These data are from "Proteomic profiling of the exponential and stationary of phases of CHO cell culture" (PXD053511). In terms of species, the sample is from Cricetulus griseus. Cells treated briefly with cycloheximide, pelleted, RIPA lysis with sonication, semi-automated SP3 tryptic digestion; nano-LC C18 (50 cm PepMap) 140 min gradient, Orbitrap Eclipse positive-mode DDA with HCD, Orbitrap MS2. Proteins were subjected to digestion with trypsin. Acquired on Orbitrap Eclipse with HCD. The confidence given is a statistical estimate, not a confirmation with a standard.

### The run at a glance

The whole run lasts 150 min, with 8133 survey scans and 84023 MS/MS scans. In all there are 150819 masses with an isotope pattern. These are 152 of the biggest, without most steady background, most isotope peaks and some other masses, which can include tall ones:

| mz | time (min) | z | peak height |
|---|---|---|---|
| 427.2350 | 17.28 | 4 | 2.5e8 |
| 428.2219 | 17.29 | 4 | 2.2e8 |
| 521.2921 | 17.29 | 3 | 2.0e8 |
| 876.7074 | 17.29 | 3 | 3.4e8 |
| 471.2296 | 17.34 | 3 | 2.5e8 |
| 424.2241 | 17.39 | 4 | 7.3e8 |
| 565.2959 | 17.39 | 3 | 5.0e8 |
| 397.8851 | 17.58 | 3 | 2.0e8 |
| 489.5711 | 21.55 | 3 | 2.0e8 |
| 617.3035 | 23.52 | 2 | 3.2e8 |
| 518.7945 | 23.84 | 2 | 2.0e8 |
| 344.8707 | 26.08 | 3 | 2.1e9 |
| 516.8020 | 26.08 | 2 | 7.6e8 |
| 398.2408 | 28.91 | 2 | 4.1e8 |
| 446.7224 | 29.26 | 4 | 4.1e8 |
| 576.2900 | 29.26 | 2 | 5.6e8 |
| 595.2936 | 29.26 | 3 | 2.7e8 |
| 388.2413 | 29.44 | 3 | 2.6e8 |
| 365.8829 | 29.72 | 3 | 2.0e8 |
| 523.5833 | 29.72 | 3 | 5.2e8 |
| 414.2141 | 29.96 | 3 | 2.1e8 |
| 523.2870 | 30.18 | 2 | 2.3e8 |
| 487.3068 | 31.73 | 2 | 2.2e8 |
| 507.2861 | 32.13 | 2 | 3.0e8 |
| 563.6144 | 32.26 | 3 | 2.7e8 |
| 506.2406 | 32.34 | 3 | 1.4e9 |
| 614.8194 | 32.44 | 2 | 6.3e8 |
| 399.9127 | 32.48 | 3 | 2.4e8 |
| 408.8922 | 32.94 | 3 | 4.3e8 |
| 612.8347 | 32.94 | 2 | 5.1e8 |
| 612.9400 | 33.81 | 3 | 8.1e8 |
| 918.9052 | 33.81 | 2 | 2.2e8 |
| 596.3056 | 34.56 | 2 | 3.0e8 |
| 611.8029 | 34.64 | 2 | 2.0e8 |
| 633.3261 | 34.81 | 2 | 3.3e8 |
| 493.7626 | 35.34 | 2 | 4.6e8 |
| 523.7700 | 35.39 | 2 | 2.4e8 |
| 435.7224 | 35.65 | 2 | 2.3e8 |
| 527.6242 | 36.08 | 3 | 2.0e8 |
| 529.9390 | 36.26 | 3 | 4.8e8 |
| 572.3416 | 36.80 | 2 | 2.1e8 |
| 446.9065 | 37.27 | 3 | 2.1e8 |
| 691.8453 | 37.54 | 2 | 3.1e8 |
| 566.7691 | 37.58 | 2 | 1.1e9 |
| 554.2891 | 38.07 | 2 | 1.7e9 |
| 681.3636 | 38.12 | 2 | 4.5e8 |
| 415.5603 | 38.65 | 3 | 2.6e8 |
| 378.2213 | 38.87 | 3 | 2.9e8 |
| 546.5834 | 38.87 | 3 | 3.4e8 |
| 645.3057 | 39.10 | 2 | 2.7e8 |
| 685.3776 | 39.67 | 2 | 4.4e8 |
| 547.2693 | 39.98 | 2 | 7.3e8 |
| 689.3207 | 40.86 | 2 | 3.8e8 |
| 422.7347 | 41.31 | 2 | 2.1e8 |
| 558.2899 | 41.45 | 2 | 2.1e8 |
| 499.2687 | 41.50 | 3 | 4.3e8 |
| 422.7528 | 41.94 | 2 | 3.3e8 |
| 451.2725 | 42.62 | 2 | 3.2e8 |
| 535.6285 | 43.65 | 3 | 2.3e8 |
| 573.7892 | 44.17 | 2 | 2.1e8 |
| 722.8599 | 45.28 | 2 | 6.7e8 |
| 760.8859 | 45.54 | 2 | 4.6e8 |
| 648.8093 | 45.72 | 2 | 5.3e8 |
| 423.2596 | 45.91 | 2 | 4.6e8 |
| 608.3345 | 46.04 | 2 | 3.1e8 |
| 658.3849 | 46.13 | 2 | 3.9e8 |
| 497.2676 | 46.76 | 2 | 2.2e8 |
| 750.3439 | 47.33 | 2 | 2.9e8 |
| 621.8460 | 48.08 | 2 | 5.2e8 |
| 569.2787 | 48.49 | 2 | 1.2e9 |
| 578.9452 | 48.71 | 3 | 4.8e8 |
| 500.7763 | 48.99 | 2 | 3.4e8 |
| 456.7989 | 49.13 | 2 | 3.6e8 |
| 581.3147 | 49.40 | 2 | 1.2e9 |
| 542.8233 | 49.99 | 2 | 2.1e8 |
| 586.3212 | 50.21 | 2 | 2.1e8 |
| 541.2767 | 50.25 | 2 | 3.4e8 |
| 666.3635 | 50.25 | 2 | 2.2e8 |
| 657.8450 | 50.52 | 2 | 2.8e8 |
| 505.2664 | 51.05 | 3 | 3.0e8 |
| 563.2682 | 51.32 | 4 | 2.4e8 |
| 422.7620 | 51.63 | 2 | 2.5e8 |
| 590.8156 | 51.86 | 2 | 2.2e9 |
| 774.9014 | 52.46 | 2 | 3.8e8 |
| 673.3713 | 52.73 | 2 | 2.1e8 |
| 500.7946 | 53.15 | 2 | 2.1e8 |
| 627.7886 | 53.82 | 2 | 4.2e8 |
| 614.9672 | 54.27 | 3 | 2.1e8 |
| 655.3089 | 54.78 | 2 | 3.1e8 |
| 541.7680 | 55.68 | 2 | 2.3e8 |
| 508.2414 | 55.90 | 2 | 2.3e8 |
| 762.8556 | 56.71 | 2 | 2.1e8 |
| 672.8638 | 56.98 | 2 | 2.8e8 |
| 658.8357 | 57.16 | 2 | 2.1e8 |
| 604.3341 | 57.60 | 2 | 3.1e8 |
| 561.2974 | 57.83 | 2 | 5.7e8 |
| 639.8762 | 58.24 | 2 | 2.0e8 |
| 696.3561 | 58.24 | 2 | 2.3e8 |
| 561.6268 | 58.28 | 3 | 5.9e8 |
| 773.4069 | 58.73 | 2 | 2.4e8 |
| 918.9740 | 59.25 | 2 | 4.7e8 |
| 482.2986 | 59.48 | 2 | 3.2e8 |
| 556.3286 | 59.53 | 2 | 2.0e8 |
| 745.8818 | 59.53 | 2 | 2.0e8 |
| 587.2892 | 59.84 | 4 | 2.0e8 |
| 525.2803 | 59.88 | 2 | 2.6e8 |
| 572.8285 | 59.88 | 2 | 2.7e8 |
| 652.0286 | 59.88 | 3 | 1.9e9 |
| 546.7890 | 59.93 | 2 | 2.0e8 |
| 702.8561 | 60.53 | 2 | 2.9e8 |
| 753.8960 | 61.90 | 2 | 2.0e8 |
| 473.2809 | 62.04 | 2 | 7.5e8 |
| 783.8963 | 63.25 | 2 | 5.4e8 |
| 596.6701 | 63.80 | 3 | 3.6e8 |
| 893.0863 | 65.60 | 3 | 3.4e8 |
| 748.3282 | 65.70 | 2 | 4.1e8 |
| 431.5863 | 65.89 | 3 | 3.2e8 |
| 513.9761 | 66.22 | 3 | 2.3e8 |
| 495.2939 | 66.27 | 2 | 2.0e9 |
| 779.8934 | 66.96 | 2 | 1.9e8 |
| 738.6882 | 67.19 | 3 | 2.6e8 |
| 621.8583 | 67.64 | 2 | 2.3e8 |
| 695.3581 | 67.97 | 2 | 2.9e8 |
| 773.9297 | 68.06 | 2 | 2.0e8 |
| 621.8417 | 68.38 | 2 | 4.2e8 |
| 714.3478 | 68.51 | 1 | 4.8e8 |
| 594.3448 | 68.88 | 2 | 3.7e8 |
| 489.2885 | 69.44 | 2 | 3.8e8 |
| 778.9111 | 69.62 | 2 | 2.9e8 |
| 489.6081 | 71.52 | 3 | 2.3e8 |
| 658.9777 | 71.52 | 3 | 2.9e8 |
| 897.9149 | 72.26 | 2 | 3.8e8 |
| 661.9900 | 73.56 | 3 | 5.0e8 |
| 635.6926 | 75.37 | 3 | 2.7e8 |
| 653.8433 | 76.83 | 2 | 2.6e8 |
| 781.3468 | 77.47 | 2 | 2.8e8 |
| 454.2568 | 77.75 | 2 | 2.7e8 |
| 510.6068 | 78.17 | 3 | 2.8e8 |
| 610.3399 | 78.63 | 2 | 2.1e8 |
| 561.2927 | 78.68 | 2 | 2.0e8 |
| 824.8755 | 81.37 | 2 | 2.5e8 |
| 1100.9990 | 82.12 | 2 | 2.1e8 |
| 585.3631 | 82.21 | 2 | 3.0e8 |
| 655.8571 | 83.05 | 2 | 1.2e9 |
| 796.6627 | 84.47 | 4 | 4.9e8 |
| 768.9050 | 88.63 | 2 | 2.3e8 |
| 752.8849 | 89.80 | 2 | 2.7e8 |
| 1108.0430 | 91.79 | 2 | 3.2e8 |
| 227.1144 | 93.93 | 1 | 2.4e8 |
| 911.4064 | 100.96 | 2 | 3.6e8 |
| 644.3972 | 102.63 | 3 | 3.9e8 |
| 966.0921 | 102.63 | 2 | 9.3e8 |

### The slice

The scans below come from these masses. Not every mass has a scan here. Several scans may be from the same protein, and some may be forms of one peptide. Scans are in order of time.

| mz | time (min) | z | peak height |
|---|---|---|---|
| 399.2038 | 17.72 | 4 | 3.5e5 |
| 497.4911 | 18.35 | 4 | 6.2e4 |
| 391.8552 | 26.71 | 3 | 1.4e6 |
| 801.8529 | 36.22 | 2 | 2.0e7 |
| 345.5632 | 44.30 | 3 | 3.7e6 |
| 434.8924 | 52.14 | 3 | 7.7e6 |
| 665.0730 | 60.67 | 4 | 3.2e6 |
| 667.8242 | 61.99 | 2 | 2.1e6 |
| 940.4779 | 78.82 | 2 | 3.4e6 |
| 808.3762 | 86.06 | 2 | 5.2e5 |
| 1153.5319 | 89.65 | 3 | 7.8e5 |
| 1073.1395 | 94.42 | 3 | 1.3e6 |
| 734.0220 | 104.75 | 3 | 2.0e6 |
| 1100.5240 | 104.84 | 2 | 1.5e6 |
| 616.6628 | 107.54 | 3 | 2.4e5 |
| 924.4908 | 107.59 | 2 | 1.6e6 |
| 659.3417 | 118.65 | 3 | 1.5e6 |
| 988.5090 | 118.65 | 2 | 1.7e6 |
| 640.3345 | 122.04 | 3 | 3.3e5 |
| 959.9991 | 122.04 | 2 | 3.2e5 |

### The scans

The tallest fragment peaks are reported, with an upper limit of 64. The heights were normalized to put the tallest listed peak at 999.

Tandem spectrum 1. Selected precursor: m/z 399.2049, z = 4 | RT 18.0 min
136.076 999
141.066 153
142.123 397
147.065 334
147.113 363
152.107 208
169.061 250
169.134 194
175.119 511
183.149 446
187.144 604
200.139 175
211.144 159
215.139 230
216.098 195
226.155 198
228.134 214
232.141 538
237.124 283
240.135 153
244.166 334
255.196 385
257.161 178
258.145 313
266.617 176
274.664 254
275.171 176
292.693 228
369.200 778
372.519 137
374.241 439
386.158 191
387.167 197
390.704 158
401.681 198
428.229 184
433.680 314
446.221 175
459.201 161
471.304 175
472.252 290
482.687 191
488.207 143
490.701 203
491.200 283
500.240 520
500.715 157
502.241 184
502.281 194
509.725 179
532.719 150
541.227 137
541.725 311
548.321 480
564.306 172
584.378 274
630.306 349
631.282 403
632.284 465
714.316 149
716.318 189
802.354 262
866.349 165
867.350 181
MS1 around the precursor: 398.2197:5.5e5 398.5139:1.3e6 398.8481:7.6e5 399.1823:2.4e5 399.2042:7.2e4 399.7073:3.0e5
Suggested sequence: unidentified

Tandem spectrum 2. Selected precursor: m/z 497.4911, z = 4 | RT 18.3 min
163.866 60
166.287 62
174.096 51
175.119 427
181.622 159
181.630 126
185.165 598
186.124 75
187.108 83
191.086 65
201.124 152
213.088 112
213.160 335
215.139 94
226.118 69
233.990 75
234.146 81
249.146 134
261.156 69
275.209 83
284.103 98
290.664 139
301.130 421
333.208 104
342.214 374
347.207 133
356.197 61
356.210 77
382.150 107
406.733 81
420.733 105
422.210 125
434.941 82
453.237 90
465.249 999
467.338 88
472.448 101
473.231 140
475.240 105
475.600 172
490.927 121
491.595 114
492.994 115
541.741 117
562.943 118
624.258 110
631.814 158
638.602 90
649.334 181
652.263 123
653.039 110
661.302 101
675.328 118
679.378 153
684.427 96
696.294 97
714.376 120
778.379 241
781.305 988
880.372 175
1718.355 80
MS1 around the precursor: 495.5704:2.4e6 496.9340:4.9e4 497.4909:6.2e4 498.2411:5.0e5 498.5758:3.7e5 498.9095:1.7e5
Suggested sequence: no confident match

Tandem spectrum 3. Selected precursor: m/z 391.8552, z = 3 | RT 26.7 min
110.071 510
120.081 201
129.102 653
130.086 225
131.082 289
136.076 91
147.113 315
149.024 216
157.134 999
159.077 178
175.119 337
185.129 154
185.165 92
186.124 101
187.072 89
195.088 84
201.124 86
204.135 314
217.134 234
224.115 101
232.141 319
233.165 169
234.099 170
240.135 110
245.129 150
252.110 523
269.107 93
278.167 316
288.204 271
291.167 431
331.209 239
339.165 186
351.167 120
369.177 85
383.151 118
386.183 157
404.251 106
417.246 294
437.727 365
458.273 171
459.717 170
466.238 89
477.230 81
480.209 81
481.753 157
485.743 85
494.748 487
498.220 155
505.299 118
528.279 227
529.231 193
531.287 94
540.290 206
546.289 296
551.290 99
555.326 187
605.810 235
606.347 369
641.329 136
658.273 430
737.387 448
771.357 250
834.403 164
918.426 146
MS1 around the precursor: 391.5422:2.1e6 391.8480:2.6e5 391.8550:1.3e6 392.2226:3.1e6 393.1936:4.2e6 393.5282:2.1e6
Suggested sequence: SAPFIEC[Carbamidomethyl]HGR [highly likely, 90%]
Labelled peaks: H immonium (110.071) | F immonium (120.081) | a2 (131.082) | b2 (159.077) | y1 (175.119) | y2 (232.141) | y8+++ (339.165) | y6++ (386.183) | y7++ (459.717) | y4 (529.231) | y5 (658.273) | y6 (771.357) | y7 (918.426)

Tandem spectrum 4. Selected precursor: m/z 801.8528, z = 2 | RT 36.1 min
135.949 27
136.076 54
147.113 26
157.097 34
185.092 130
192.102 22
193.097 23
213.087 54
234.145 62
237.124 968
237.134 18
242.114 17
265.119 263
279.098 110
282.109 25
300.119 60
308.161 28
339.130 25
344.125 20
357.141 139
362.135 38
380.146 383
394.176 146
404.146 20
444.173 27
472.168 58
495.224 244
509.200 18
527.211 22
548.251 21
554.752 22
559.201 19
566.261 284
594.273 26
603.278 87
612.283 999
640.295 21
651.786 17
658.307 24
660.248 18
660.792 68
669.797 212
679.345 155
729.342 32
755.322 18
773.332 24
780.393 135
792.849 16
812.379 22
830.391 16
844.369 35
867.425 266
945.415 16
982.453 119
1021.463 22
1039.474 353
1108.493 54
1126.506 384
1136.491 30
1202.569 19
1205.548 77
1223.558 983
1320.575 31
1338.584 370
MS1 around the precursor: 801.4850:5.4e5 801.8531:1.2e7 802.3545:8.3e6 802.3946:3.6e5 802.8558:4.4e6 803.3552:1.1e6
Suggested sequence: TYDPSGDSTLATC[Carbamidomethyl]SK [almost certain, 99%]
Protein: Nucleolar protein 58 (Nop58, A0A8C2MFF6)
Labelled peaks: Y immonium (136.076) | y1 (147.113) | int(PS-CO) (157.097) | int(PS) (185.092) | int(DP) (213.087) | y2 (234.145) | a2 (237.124) | int(PSG) (242.114) | b2 (265.119) | int(YD) (279.098) | int(DPS-H2O) (282.109) | int(DPS) (300.119) | int(DPSG) (357.141) | b3-H2O (362.135) | b3 (380.146) | y3 (394.176) | int(PSGDS) (444.173) | y4 (495.224) | y5-H2O (548.251) | y11-H2O++ (554.752) | y5 (566.261) | y12-H2O++ (603.278) | y12++ (612.283) | y13-H2O++ (660.792) | y13++ (669.797) | y6 (679.345) | y7 (780.393) | parent-H2O++ (792.849) | y8 (867.425) | y9 (982.453) | y10-H2O (1021.463) | y10 (1039.474) | y11 (1126.506) | y12-H2O (1205.548) | y12 (1223.558) | y13-H2O (1320.575) | y13 (1338.584)

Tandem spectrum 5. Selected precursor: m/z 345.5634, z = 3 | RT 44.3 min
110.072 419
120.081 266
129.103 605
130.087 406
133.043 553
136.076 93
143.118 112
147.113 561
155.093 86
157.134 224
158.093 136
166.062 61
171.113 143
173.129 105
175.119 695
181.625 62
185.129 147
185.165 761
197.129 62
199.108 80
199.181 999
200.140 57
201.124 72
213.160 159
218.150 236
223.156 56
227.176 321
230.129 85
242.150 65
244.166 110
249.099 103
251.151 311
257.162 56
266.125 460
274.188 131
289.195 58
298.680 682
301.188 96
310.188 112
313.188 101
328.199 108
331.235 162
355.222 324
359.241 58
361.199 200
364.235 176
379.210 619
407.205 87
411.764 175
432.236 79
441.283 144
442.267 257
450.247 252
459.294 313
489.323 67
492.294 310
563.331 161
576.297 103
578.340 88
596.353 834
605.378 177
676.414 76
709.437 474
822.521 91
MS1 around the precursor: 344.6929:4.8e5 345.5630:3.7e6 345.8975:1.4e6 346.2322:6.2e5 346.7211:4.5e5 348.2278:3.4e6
Suggested sequence: VLLLHQLAK [almost certain, 99%]
Protein: Beta-1,3-glucosyltransferase (H671_4g11774, A0A061I5R5)
Labelled peaks: H immonium (110.072) | y1-H2O (129.103) | y1-NH3 (130.087) | y1 (147.113) | a2 (185.165) | y2-H2O (200.140) | y2-NH3 (201.124) | b2 (213.160) | y2 (218.150) | y5++ (298.680) | int(QLA) (313.188) | y3 (331.235) | y6++ (355.222) | int(LLH) (364.235) | int(LHQ) (379.210) | y7++ (411.764) | y4-H2O (441.283) | y4-NH3 (442.267) | int(HQLA) (450.247) | y4 (459.294) | int(LLHQ) (492.294) | y5 (596.353) | y6 (709.437) | y7 (822.521)

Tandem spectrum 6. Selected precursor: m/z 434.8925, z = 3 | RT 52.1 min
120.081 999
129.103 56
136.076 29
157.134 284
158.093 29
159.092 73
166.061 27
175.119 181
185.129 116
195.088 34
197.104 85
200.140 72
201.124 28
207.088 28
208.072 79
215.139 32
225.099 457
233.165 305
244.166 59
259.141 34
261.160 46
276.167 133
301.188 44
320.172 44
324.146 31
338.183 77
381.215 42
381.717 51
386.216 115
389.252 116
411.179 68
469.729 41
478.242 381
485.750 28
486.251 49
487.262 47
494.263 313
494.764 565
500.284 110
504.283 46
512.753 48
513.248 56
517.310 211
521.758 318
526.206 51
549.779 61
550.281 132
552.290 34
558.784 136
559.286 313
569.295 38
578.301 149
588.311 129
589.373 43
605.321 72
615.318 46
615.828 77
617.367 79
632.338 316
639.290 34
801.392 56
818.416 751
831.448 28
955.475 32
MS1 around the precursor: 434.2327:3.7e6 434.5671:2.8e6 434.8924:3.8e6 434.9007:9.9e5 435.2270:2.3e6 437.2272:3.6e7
Suggested sequence: FLSHWDQITR [almost certain, 99%]
Protein: Enoyl-CoA hydratase, mitochondrial (Echs1, A0A9J7FPH4)
Labelled peaks: F immonium (120.081) | y1-NH3 (158.093) | W immonium (159.092) | y1 (175.119) | int(SH-CO) (197.104) | int(LS) (201.124) | int(SH-H2O) (207.088) | int(IT) (215.139) | int(SH) (225.099) | a2 (233.165) | y2-NH3 (259.141) | b2 (261.160) | y2 (276.167) | int(LSH-H2O) (320.172) | int(HW) (324.146) | int(LSH) (338.183) | y3 (389.252) | int(SHW) (411.179) | y7-NH3++ (469.729) | y7++ (478.242) | y4-NH3 (500.284) | y8-H2O++ (512.753) | y8-NH3++ (513.248) | y4 (517.310) | y8++ (521.758) | int(SHWD) (526.206) | y9-H2O++ (569.295) | y9++ (578.301) | y5 (632.338) | y6-NH3 (801.392) | y6 (818.416) | y7 (955.475)
Another precursor seems to contribute: KFDILVTTPNR (3+), giving y3 (386.216) | y4 (487.262) | b4 (504.283) | y5 (588.311) | b5 (617.367)

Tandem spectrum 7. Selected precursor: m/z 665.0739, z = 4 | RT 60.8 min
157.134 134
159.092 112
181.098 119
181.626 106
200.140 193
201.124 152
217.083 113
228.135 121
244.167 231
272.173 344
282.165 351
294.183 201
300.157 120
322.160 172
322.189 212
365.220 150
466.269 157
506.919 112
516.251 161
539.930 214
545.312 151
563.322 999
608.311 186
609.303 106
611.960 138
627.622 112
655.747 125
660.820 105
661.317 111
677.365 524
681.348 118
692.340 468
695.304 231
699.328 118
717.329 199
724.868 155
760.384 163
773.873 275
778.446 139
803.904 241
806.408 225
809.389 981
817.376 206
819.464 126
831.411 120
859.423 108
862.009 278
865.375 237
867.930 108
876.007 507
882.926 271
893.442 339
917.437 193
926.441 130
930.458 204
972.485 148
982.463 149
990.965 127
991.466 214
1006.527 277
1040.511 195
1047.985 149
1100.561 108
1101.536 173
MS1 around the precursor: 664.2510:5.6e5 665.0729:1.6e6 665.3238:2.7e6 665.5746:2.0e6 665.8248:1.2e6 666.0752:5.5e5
Suggested sequence: ALHDEESTIIHHYAFSENPTAFK [almost certain, 99%]
Protein: Beta-1,3-glucosyltransferase (H671_4g11774, A0A061I5R5)
Labelled peaks: a2 (157.134) | int(ES) (217.083) | y5++ (282.165) | y2 (294.183) | b3 (322.189) | y3 (365.220) | y4 (466.269) | b13+++ (516.251) | b14+++ (539.930) | y5-H2O (545.312) | y5 (563.322) | parent-NH3++++ (660.820) | y6 (677.365) | b12++ (692.340) | b6 (695.304) | b13++ (773.873) | y7 (806.408) | b14++ (809.389) | y14++ (831.411) | b8-H2O (865.375) | b15++ (882.926) | y8 (893.442) | b16-H2O++ (917.437) | b16++ (926.441) | b17++ (990.965) | b17++ isotope (991.466) | y9 (1040.511) | b18++ (1047.985)

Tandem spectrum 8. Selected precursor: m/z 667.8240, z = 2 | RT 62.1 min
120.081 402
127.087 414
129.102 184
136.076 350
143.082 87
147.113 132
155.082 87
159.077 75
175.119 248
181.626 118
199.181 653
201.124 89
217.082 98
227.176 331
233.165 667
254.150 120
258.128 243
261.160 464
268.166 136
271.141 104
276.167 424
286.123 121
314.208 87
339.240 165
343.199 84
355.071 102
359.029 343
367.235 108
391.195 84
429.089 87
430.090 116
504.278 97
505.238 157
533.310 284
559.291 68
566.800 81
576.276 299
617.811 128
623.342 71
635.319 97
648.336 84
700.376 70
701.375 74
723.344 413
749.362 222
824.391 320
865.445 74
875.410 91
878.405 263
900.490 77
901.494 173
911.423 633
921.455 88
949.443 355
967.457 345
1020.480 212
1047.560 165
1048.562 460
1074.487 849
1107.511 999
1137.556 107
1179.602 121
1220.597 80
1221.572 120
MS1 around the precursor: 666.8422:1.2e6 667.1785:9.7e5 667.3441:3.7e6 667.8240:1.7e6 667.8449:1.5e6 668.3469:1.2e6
Suggested sequence: LFYSTFATNDR [almost certain, 99%]
Protein: Enoyl-CoA hydratase, mitochondrial (Echs1, A0A9J7FPH4)
Labelled peaks: F immonium (120.081) | Y immonium (136.076) | y1 (175.119) | a2 (233.165) | b2 (261.160) | y4 (505.238) | y5 (576.276) | y6 (723.344) | y7 (824.391) | y8 (911.423) | y9 (1074.487)
Another precursor seems to contribute: ILSAAENMLDTR (2+), giving b2 (227.176) | y2 (276.167) | b3 (314.208) | y3 (391.195) | y4 (504.278) | y5 (635.319) | y6 (749.362) | y7 (878.405) | y8 (949.443) | y9 (1020.480) | y10 (1107.511) | y11 (1220.597)

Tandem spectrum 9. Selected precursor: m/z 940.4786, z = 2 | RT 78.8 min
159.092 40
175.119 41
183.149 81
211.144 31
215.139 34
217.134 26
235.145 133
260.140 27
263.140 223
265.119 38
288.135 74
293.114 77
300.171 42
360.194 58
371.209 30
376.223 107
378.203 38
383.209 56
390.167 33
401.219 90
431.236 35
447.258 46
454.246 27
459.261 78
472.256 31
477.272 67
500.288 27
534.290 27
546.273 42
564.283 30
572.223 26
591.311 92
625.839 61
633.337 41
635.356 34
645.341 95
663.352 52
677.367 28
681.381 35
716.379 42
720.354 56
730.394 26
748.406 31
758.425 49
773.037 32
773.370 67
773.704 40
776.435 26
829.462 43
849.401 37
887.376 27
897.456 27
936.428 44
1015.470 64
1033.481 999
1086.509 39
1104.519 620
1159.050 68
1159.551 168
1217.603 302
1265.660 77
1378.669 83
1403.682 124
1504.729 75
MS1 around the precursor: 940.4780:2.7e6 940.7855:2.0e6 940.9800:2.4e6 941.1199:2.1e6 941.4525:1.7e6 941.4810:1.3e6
Suggested sequence: VYLTWLAPSEEGSATQK [almost certain, 99%]
Protein: Beta-1,3-glucosyltransferase (H671_4g11774, A0A061I5R5)
Labelled peaks: W immonium (159.092) | int(LT) (215.139) | a2 (235.145) | int(TW-CO) (260.140) | b2 (263.140) | int(TW) (288.135) | int(WL) (300.171) | int(YLT-H2O) (360.194) | int(WLA) (371.209) | b3 (376.223) | int(YLT) (378.203) | int(LTW-H2O) (383.209) | int(LTW) (401.219) | y4 (447.258) | b4-H2O (459.261) | int(TWLA) (472.256) | b4 (477.272) | y5 (534.290) | int(YLTW) (564.283) | y6 (591.311) | a5 (635.356) | b5-H2O (645.341) | b5 (663.352) | y7 (720.354) | b6-H2O (758.425) | b6 (776.435) | b7-H2O (829.462) | y8 (849.401) | y9 (936.428) | y10-H2O (1015.470) | y10 (1033.481) | y11-H2O (1086.509) | y11 (1104.519) | y12 (1217.603) | y13 (1403.682) | b14 (1504.729)
Another precursor seems to contribute: YEPIPFSASMNESTPTGITDHIAQGR (3+), giving y1 (175.119) | b2 (293.114) | b3 (390.167) | y4 (431.236) | y6 (681.381) | y8 (897.456) | y12 (1265.660)

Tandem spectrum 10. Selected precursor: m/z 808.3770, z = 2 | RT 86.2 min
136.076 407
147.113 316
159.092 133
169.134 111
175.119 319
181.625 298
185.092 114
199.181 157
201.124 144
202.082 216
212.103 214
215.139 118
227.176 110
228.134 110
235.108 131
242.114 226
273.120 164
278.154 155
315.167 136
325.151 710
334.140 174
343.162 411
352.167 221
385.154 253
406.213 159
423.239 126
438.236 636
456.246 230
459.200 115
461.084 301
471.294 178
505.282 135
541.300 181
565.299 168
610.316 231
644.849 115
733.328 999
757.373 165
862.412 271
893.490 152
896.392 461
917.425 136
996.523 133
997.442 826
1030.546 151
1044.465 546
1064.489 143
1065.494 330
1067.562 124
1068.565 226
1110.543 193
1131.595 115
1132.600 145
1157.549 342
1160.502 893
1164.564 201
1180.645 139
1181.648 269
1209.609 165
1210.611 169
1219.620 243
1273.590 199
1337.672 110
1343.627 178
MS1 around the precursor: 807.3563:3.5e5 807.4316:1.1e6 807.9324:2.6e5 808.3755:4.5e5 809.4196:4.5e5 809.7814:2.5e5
Suggested sequence: NSAWIFFSEEETR [highly likely, 90%]
Protein: Beta-1,3-glucosyltransferase (H671_4g11774, A0A061I5R5)
Labelled peaks: W immonium (159.092) | y1 (175.119) | b2 (202.082) | b3 (273.120) | b4 (459.200) | y8 (1044.465) | b9-H2O (1064.489) | y9 (1157.549) | y10 (1343.627)

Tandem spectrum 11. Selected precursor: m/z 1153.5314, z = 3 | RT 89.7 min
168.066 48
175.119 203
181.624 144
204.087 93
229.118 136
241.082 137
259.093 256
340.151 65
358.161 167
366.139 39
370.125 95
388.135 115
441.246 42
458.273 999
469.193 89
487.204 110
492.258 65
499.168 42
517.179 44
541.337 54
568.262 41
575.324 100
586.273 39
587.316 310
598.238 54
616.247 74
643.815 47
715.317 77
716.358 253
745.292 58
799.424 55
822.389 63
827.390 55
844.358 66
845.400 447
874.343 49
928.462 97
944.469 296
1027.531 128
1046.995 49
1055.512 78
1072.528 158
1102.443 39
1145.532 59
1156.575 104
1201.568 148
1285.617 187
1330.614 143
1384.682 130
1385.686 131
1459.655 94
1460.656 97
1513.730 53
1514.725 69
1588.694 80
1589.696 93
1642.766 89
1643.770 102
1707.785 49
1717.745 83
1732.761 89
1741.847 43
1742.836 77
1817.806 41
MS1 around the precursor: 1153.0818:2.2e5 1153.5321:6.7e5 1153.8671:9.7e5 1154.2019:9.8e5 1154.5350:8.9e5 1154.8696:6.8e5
Suggested sequence: IKAEVEEEVEEVEEVEEEEEQVEEEPSVR [almost certain, 99%]
Protein: Nucleolar protein 58 (Nop58, A0A8C2MFF6)
Labelled peaks: y1 (175.119) | int(EV) (229.118) | int(EE-H2O) (241.082) | int(EE) (259.093) | int(EVE-H2O) (340.151) | int(EVE) (358.161) | int(EEE-H2O) (370.125) | int(EEE) (388.135) | y4-NH3 (441.246) | y4 (458.273) | int(EVEE) (487.204) | int(EEEE) (517.179) | b5 (541.337) | y5 (587.316) | y6 (716.358) | b7 (799.424) | y7-H2O (827.390) | y7 (845.400) | b8 (928.462) | y8 (944.469) | b9 (1027.531) | y9 (1072.528) | b10 (1156.575) | y10 (1201.568) | b11 (1285.617) | y11 (1330.614) | b12 (1384.682) | b12 isotope (1385.686) | y12 (1459.655) | y12 isotope (1460.656) | b13 (1513.730) | b13 isotope (1514.725) | y13 (1588.694) | y13 isotope (1589.696) | b14 (1642.766) | b14 isotope (1643.770) | y14 (1717.745) | b15 (1741.847) | b15 isotope (1742.836)

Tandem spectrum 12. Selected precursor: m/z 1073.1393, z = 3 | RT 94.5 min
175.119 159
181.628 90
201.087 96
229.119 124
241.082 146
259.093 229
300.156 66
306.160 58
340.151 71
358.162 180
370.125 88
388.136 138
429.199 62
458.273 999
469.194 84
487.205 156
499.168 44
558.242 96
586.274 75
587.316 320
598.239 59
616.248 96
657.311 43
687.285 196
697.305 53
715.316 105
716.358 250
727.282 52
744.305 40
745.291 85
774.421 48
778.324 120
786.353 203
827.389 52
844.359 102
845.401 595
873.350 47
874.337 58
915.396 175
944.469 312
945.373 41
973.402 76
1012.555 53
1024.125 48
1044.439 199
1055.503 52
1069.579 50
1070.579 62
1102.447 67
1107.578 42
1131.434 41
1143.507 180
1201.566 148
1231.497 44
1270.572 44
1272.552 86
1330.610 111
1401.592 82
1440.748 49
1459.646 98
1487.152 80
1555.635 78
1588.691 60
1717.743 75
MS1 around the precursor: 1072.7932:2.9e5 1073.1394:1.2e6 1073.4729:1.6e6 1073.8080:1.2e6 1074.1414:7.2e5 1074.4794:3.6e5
Compared with scan 11, this peptide measures about 241.18 Da lighter. Shared peaks include scan 11's y6, y7, y8, y10, y11, y12, y13 and y14. Shifted by that mass: that scan's b5 to 300.156 (b3 here), b7 to 558.242 (b5 here), b8 to 687.285 (b6 here), b9 to 786.353 (b7 here), b10 to 915.396 (b8 here).
Suggested sequence: AEVEEEVEEVEEVEEEEEQVEEEPSVR [almost certain, 99%]
Protein: Nucleolar protein 58 (Nop58, A0A8C2MFF6)
Labelled peaks: y1 (175.119) | b2 (201.087) | int(EV) (229.119) | int(EE-H2O) (241.082) | int(EE) (259.093) | b3 (300.156) | int(EVE-H2O) (340.151) | int(EVE) (358.162) | int(EEE-H2O) (370.125) | int(EEE) (388.136) | b4 (429.199) | y4 (458.273) | int(EVEE) (487.205) | b5 (558.242) | y5 (587.316) | b6 (687.285) | y6 (716.358) | b7 (786.353) | y7-H2O (827.389) | y7 (845.401) | b8 (915.396) | y8 (944.469) | b9 (1044.439) | y9-NH3 (1055.503) | b10 (1143.507) | y10 (1201.566) | b11 (1272.552) | y11 (1330.610) | b12 (1401.592) | y12 (1459.646) | y13 (1588.691) | y14 (1717.743)

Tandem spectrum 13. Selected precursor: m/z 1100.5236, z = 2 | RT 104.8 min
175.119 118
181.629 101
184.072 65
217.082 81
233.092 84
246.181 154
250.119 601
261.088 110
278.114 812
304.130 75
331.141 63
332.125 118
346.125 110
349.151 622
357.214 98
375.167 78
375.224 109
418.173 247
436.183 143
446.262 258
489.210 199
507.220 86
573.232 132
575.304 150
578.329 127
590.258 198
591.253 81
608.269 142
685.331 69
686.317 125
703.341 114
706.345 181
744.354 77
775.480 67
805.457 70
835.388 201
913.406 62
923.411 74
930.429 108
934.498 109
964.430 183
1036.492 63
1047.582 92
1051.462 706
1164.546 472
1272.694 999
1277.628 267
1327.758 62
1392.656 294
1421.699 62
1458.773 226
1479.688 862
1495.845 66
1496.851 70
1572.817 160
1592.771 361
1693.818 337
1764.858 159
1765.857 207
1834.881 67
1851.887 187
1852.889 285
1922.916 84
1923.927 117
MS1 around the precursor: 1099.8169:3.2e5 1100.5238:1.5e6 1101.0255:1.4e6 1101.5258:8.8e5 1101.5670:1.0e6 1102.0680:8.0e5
Suggested sequence: NYASATLSDLLSEEMEAEVK [almost certain, 99%]
Protein: Nucleolar protein 58 (Nop58, A0A8C2MFF6)
Labelled peaks: int(SE) (217.082) | y2 (246.181) | a2 (250.119) | b2-NH3 (261.088) | b2 (278.114) | b3-H2O (331.141) | b3-NH3 (332.125) | int(SEE) (346.125) | b3 (349.151) | y3-H2O (357.214) | y3 (375.224) | b4-H2O (418.173) | b4 (436.183) | y4 (446.262) | b5-H2O (489.210) | b5 (507.220) | y5 (575.304) | b6-H2O (590.258) | b6 (608.269) | b7-H2O (703.341) | y6 (706.345) | y7 (835.388) | b9 (923.411) | y8 (964.430) | b10 (1036.492) | y9 (1051.462) | y10 (1164.546) | y11 (1277.628) | y12 (1392.656) | y13 (1479.688) | y14 (1592.771) | y15 (1693.818) | y16 (1764.858) | y16 isotope (1765.857) | y17 (1851.887) | y17 isotope (1852.889) | y18 (1922.916) | y18 isotope (1923.927)

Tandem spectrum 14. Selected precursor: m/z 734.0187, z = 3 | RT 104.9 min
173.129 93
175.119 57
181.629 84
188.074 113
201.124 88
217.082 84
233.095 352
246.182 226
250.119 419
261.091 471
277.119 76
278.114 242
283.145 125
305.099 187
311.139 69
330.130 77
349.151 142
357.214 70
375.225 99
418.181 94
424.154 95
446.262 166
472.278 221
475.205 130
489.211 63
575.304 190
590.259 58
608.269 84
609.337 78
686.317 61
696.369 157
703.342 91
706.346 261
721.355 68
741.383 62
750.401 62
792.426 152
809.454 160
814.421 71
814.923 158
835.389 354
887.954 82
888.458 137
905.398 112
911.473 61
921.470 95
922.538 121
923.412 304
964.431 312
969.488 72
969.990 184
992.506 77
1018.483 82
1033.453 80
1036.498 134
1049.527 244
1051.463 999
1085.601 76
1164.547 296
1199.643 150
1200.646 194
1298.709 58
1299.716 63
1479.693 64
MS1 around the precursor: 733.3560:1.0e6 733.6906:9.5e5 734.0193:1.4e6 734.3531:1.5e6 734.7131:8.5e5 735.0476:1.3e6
The same neutral mass as scan 13, at another charge and at about the same time. Recurring here: that scan's y4, y5, y6, y7, y8, y9, y10 and y13.
Suggested sequence: NYASATLSDLLSEEMEAEVK [almost certain, 99%]
Protein: Nucleolar protein 58 (Nop58, A0A8C2MFF6)
Labelled peaks: int(LS-CO) (173.129) | int(LS) (201.124) | int(SE) (217.082) | y2 (246.182) | a2 (250.119) | b2-NH3 (261.091) | b2 (278.114) | int(EAE) (330.130) | b3 (349.151) | y3-H2O (357.214) | y3 (375.225) | y4 (446.262) | b5-H2O (489.211) | y5 (575.304) | b6-H2O (590.259) | b6 (608.269) | b7-H2O (703.342) | y6 (706.346) | b7 (721.355) | y7 (835.389) | b9-H2O (905.398) | b9 (923.412) | y8 (964.431) | b10-H2O (1018.483) | y9-H2O (1033.453) | b10 (1036.498) | y9 (1051.463) | y10 (1164.547) | y13 (1479.693)

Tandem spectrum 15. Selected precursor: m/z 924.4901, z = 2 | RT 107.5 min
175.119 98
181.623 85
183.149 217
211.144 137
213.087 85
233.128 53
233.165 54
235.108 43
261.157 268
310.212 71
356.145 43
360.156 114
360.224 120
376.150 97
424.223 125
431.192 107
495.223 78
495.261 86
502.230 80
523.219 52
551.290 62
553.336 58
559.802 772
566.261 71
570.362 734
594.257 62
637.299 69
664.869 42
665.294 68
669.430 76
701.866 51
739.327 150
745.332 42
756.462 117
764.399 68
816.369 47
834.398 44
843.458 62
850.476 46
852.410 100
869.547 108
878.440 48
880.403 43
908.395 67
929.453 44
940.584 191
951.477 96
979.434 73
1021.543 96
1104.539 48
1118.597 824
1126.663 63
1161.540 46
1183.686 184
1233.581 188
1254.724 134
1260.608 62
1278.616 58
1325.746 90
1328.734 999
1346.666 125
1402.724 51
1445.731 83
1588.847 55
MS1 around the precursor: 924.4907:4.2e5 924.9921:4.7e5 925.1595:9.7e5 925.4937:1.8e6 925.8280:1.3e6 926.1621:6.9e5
Suggested sequence: YPDFAAGWALSVPLVNK [almost certain, 99%]
Protein: Beta-1,3-glucosyltransferase (H671_4g11774, A0A061I5R5)
Labelled peaks: a2 (233.128) | y2 (261.157) | int(VPL) (310.212) | int(PDF) (360.156) | y3 (360.224) | b3 (376.150) | int(PDFA) (431.192) | a4 (495.223) | int(PDFAA) (502.230) | b4 (523.219) | y5-NH3 (553.336) | a5 (566.261) | y5 (570.362) | b5 (594.257) | a6 (637.299) | b6 (665.294) | y6 (669.430) | y7 (756.462) | y8 (869.547) | a8 (880.403) | b8 (908.395) | y9 (940.584) | b9 (979.434) | y10 (1126.663) | b11-H2O (1161.540) | y11 (1183.686) | y12 (1254.724) | b12-H2O (1260.608) | b12 (1278.616)
Another precursor seems to contribute: LFYAPTAGGPEELVPIPGNTNYAILR (3+), giving y1 (175.119) | b3 (424.223) | b4 (495.261) | b7 (764.399) | y7 (850.476) | b9 (878.440) | y9 (1021.543) | b11 (1104.539) | y10 (1118.597) | b12 (1233.581) | y12 (1328.734) | b13 (1346.666) | b14 (1445.731)

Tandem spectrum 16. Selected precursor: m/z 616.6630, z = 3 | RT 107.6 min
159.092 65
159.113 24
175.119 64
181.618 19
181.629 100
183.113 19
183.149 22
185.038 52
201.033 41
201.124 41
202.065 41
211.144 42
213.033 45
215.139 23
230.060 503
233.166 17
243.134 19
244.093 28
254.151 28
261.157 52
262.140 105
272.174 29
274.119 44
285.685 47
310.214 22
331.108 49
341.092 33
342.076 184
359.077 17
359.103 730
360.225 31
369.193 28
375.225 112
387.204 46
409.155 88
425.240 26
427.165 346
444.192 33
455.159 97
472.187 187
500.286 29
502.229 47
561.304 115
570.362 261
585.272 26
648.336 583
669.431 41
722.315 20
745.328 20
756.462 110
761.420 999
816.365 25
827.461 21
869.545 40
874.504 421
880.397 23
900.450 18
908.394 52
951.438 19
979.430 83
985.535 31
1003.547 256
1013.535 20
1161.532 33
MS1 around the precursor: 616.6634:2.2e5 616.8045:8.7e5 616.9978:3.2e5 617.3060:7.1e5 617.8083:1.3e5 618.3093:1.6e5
The same neutral mass as scan 15, at another charge and at about the same time. Recurring here: that scan's b8, b9, y2, y3, y5, y6, y7 and y8.
Suggested sequence: YPDFAAGWALSVPLVNK [highly likely, 90%]
Protein: Beta-1,3-glucosyltransferase (H671_4g11774, A0A061I5R5)
Labelled peaks: W immonium (159.092) | y2 (261.157) | y5++ (285.685) | y3 (360.225) | y5 (570.362) | y6 (669.431) | b7 (722.315) | y7 (756.462) | y8 (869.545) | a8 (880.397) | b8 (908.394) | a9 (951.438) | b9 (979.430) | b11-H2O (1161.532)

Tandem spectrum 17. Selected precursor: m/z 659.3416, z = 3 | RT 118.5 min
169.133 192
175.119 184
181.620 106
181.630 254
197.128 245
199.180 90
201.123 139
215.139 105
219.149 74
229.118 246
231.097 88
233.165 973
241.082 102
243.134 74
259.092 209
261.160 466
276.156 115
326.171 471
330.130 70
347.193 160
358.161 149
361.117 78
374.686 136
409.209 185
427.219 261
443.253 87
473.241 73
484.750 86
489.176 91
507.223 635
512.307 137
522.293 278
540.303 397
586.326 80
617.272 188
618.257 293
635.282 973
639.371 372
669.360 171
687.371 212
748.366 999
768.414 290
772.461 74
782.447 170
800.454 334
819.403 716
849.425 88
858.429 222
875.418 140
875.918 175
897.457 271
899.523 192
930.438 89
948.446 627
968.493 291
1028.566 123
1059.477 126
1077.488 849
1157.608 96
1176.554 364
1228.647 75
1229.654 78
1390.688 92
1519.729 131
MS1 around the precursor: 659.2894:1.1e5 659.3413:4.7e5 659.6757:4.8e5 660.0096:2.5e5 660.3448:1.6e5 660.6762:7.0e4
Suggested sequence: IFPVETLVEEAIQC[Carbamidomethyl]AEK [almost certain, 99%]
Protein: Enoyl-CoA hydratase, mitochondrial (Echs1, A0A9J7FPH4)
Labelled peaks: int(PV-CO) (169.133) | int(PV) (197.128) | int(VE-CO) (201.123) | int(TL) (215.139) | int(VE) (229.118) | int(ET) (231.097) | a2 (233.165) | int(EE-H2O) (241.082) | int(EE) (259.092) | b2 (261.160) | y2 (276.156) | int(PVE) (326.171) | int(EEA) (330.130) | y3 (347.193) | int(VEE) (358.161) | int(C[Carbamidomethyl]AE) (361.117) | y6++ (374.686) | int(PVET) (427.219) | int(VETL) (443.253) | int(FPVE) (473.241) | int(QC[Carbamidomethyl]AE) (489.176) | y4 (507.223) | int(PVETL) (540.303) | b5 (586.326) | y5-H2O (617.272) | y5-NH3 (618.257) | y5 (635.282) | int(PVETLV) (639.371) | b6-H2O (669.360) | b6 (687.371) | y6 (748.366) | a7 (772.461) | b7-H2O (782.447) | b7 (800.454) | y7 (819.403) | y15-H2O++ (849.425) | y15++ (858.429) | b8 (899.523) | y8-H2O (930.438) | y8 (948.446) | b9 (1028.566) | y9-H2O (1059.477) | y9 (1077.488) | b10 (1157.608) | y10 (1176.554) | b11 (1228.647) | b11 isotope (1229.654) | y12 (1390.688) | y13 (1519.729)

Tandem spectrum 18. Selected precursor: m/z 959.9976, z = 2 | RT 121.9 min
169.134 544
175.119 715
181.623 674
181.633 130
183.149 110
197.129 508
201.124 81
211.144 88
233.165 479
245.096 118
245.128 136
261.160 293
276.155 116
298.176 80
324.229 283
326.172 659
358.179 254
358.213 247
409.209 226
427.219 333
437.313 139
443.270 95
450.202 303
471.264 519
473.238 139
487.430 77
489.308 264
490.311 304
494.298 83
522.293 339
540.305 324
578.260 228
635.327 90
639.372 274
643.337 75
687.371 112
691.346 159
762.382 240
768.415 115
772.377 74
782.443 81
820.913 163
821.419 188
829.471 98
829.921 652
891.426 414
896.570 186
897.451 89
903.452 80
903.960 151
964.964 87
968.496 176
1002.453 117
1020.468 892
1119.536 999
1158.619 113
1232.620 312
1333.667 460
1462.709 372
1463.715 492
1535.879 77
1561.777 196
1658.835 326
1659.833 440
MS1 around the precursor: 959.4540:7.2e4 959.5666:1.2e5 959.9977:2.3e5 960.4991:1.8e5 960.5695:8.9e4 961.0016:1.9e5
Relative to scan 17, the neutral mass is about 57.02 Da lighter. Shared peaks include scan 17's b2, b6 and y2. Shifted by that mass: scan 17's y4 to 450.202, y5 to 578.260, y6 to 691.346, y7 to 762.382, y8 to 891.426.
Suggested sequence: IFPVETLVEEAIQCAEK [almost certain, 99%]
Protein: Enoyl-CoA hydratase, mitochondrial (Echs1, A0A9J7FPH4)
Labelled peaks: int(PV-CO) (169.134) | int(PV) (197.129) | a2 (233.165) | int(FP) (245.128) | b2 (261.160) | y2 (276.155) | int(PVE) (326.172) | b3 (358.213) | int(PVET) (427.219) | y4 (450.202) | int(FPVE) (473.238) | int(PVETL) (540.305) | y5 (578.260) | int(PVETLV) (639.372) | b6 (687.371) | y6 (691.346) | y7 (762.382) | b7-H2O (782.443) | y15-H2O++ (820.913) | y15-H2O++ isotope (821.419) | y15++ (829.921) | y8 (891.426) | y16++ (903.452) | y16++ isotope (903.960) | y9-H2O (1002.453) | y9 (1020.468) | y10 (1119.536) | y11 (1232.620) | y12 (1333.667) | y13 (1462.709) | y13 isotope (1463.715) | y14 (1561.777) | y15 (1658.835) | y15 isotope (1659.833)

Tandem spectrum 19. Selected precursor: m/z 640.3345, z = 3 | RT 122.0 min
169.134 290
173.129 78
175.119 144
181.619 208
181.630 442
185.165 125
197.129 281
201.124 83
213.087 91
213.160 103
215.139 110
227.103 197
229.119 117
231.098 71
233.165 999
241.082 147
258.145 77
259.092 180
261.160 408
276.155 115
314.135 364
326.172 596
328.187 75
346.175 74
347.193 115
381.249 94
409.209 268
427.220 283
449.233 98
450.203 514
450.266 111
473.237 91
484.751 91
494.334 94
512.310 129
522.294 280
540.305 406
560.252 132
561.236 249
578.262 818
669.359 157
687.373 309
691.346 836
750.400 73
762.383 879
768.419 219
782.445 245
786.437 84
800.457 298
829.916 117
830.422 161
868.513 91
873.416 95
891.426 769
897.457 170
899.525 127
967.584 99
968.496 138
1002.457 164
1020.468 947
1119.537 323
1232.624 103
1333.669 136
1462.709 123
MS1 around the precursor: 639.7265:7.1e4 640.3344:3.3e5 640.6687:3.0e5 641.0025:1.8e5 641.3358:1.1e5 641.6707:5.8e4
The same neutral mass as scan 18, in a different charge state and at about the same time. Recurring here: that scan's y7, y8, y9, y10, y11, y12, y13 and y15++.
Suggested sequence: IFPVETLVEEAIQCAEK [almost certain, 99%]
Protein: Enoyl-CoA hydratase, mitochondrial (Echs1, A0A9J7FPH4)
Labelled peaks: int(PV-CO) (169.134) | int(LV-CO) (185.165) | int(PV) (197.129) | int(VE-CO) (201.124) | int(ET-H2O) (213.087) | int(LV) (213.160) | int(TL) (215.139) | int(VE) (229.119) | int(ET) (231.098) | a2 (233.165) | int(EE-H2O) (241.082) | y2-H2O (258.145) | int(EE) (259.092) | b2 (261.160) | y2 (276.155) | int(PVE) (326.172) | y6++ (346.175) | y3 (347.193) | int(PVET) (427.220) | y4 (450.203) | int(FPVE) (473.237) | int(PVETL) (540.305) | y5-H2O (560.252) | y5-NH3 (561.236) | y5 (578.262) | b6-H2O (669.359) | b6 (687.373) | y6 (691.346) | y7 (762.383) | b7-H2O (782.445) | b7 (800.457) | y15++ (829.916) | y15++ isotope (830.422) | y8-H2O (873.416) | y8 (891.426) | b8 (899.525) | y9-H2O (1002.457) | y9 (1020.468) | y10 (1119.537) | y11 (1232.624) | y12 (1333.669) | y13 (1462.709)

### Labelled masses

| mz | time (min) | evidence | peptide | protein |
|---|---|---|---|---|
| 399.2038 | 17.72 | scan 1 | not assigned | - |
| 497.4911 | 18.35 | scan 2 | not assigned | - |
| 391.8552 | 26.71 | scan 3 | SAPFIEC[Carbamidomethyl]HGR | - |
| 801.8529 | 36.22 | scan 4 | TYDPSGDSTLATC[Carbamidomethyl]SK | Nop58 |
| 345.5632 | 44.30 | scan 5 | VLLLHQLAK | Beta-1,3-glucosyltransferase (A0A061I5R5) |
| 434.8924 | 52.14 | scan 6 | FLSHWDQITR | Echs1 |
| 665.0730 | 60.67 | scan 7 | ALHDEESTIIHHYAFSENPTAFK | Beta-1,3-glucosyltransferase (A0A061I5R5) |
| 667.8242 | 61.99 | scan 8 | LFYSTFATNDR | Echs1 |
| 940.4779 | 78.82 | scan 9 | VYLTWLAPSEEGSATQK | Beta-1,3-glucosyltransferase (A0A061I5R5) |
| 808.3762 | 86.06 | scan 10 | NSAWIFFSEEETR | Beta-1,3-glucosyltransferase (A0A061I5R5) |
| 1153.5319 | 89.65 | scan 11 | IKAEVEEEVEEVEEVEEEEEQVEEEPSVR | Nop58 |
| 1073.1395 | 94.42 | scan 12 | AEVEEEVEEVEEVEEEEEQVEEEPSVR | Nop58 |
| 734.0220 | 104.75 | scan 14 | NYASATLSDLLSEEMEAEVK | Nop58 |
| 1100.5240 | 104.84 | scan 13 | NYASATLSDLLSEEMEAEVK | Nop58 |
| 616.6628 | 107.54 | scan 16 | YPDFAAGWALSVPLVNK | Beta-1,3-glucosyltransferase (A0A061I5R5) |
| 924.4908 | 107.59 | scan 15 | YPDFAAGWALSVPLVNK | Beta-1,3-glucosyltransferase (A0A061I5R5) |
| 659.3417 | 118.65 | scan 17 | IFPVETLVEEAIQC[Carbamidomethyl]AEK | Echs1 |
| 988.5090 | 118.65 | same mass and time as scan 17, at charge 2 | IFPVETLVEEAIQC[Carbamidomethyl]AEK | Echs1 |
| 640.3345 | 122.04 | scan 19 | IFPVETLVEEAIQCAEK | Echs1 |
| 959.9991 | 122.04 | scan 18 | IFPVETLVEEAIQCAEK | Echs1 |

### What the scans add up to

- Scans 4, 11, 12, 13 and 14: 4 peptides of Nucleolar protein 58 (Nop58, A0A8C2MFF6). These scans cover residues 216-235, 427-441 and 466-494 of its 538 residues.
- Scans 5, 7, 9, 10, 15 and 16: 5 peptides of Beta-1,3-glucosyltransferase (H671_4g11774, A0A061I5R5). These scans cover residues 153-161, 182-194, 218-257 and 531-547 of its 556 residues.
- Scans 6, 8, 17, 18 and 19: 3 peptides of Enoyl-CoA hydratase, mitochondrial (Echs1, A0A9J7FPH4). These scans cover residues 116-125, 212-228 and 262-272 of its 290 residues.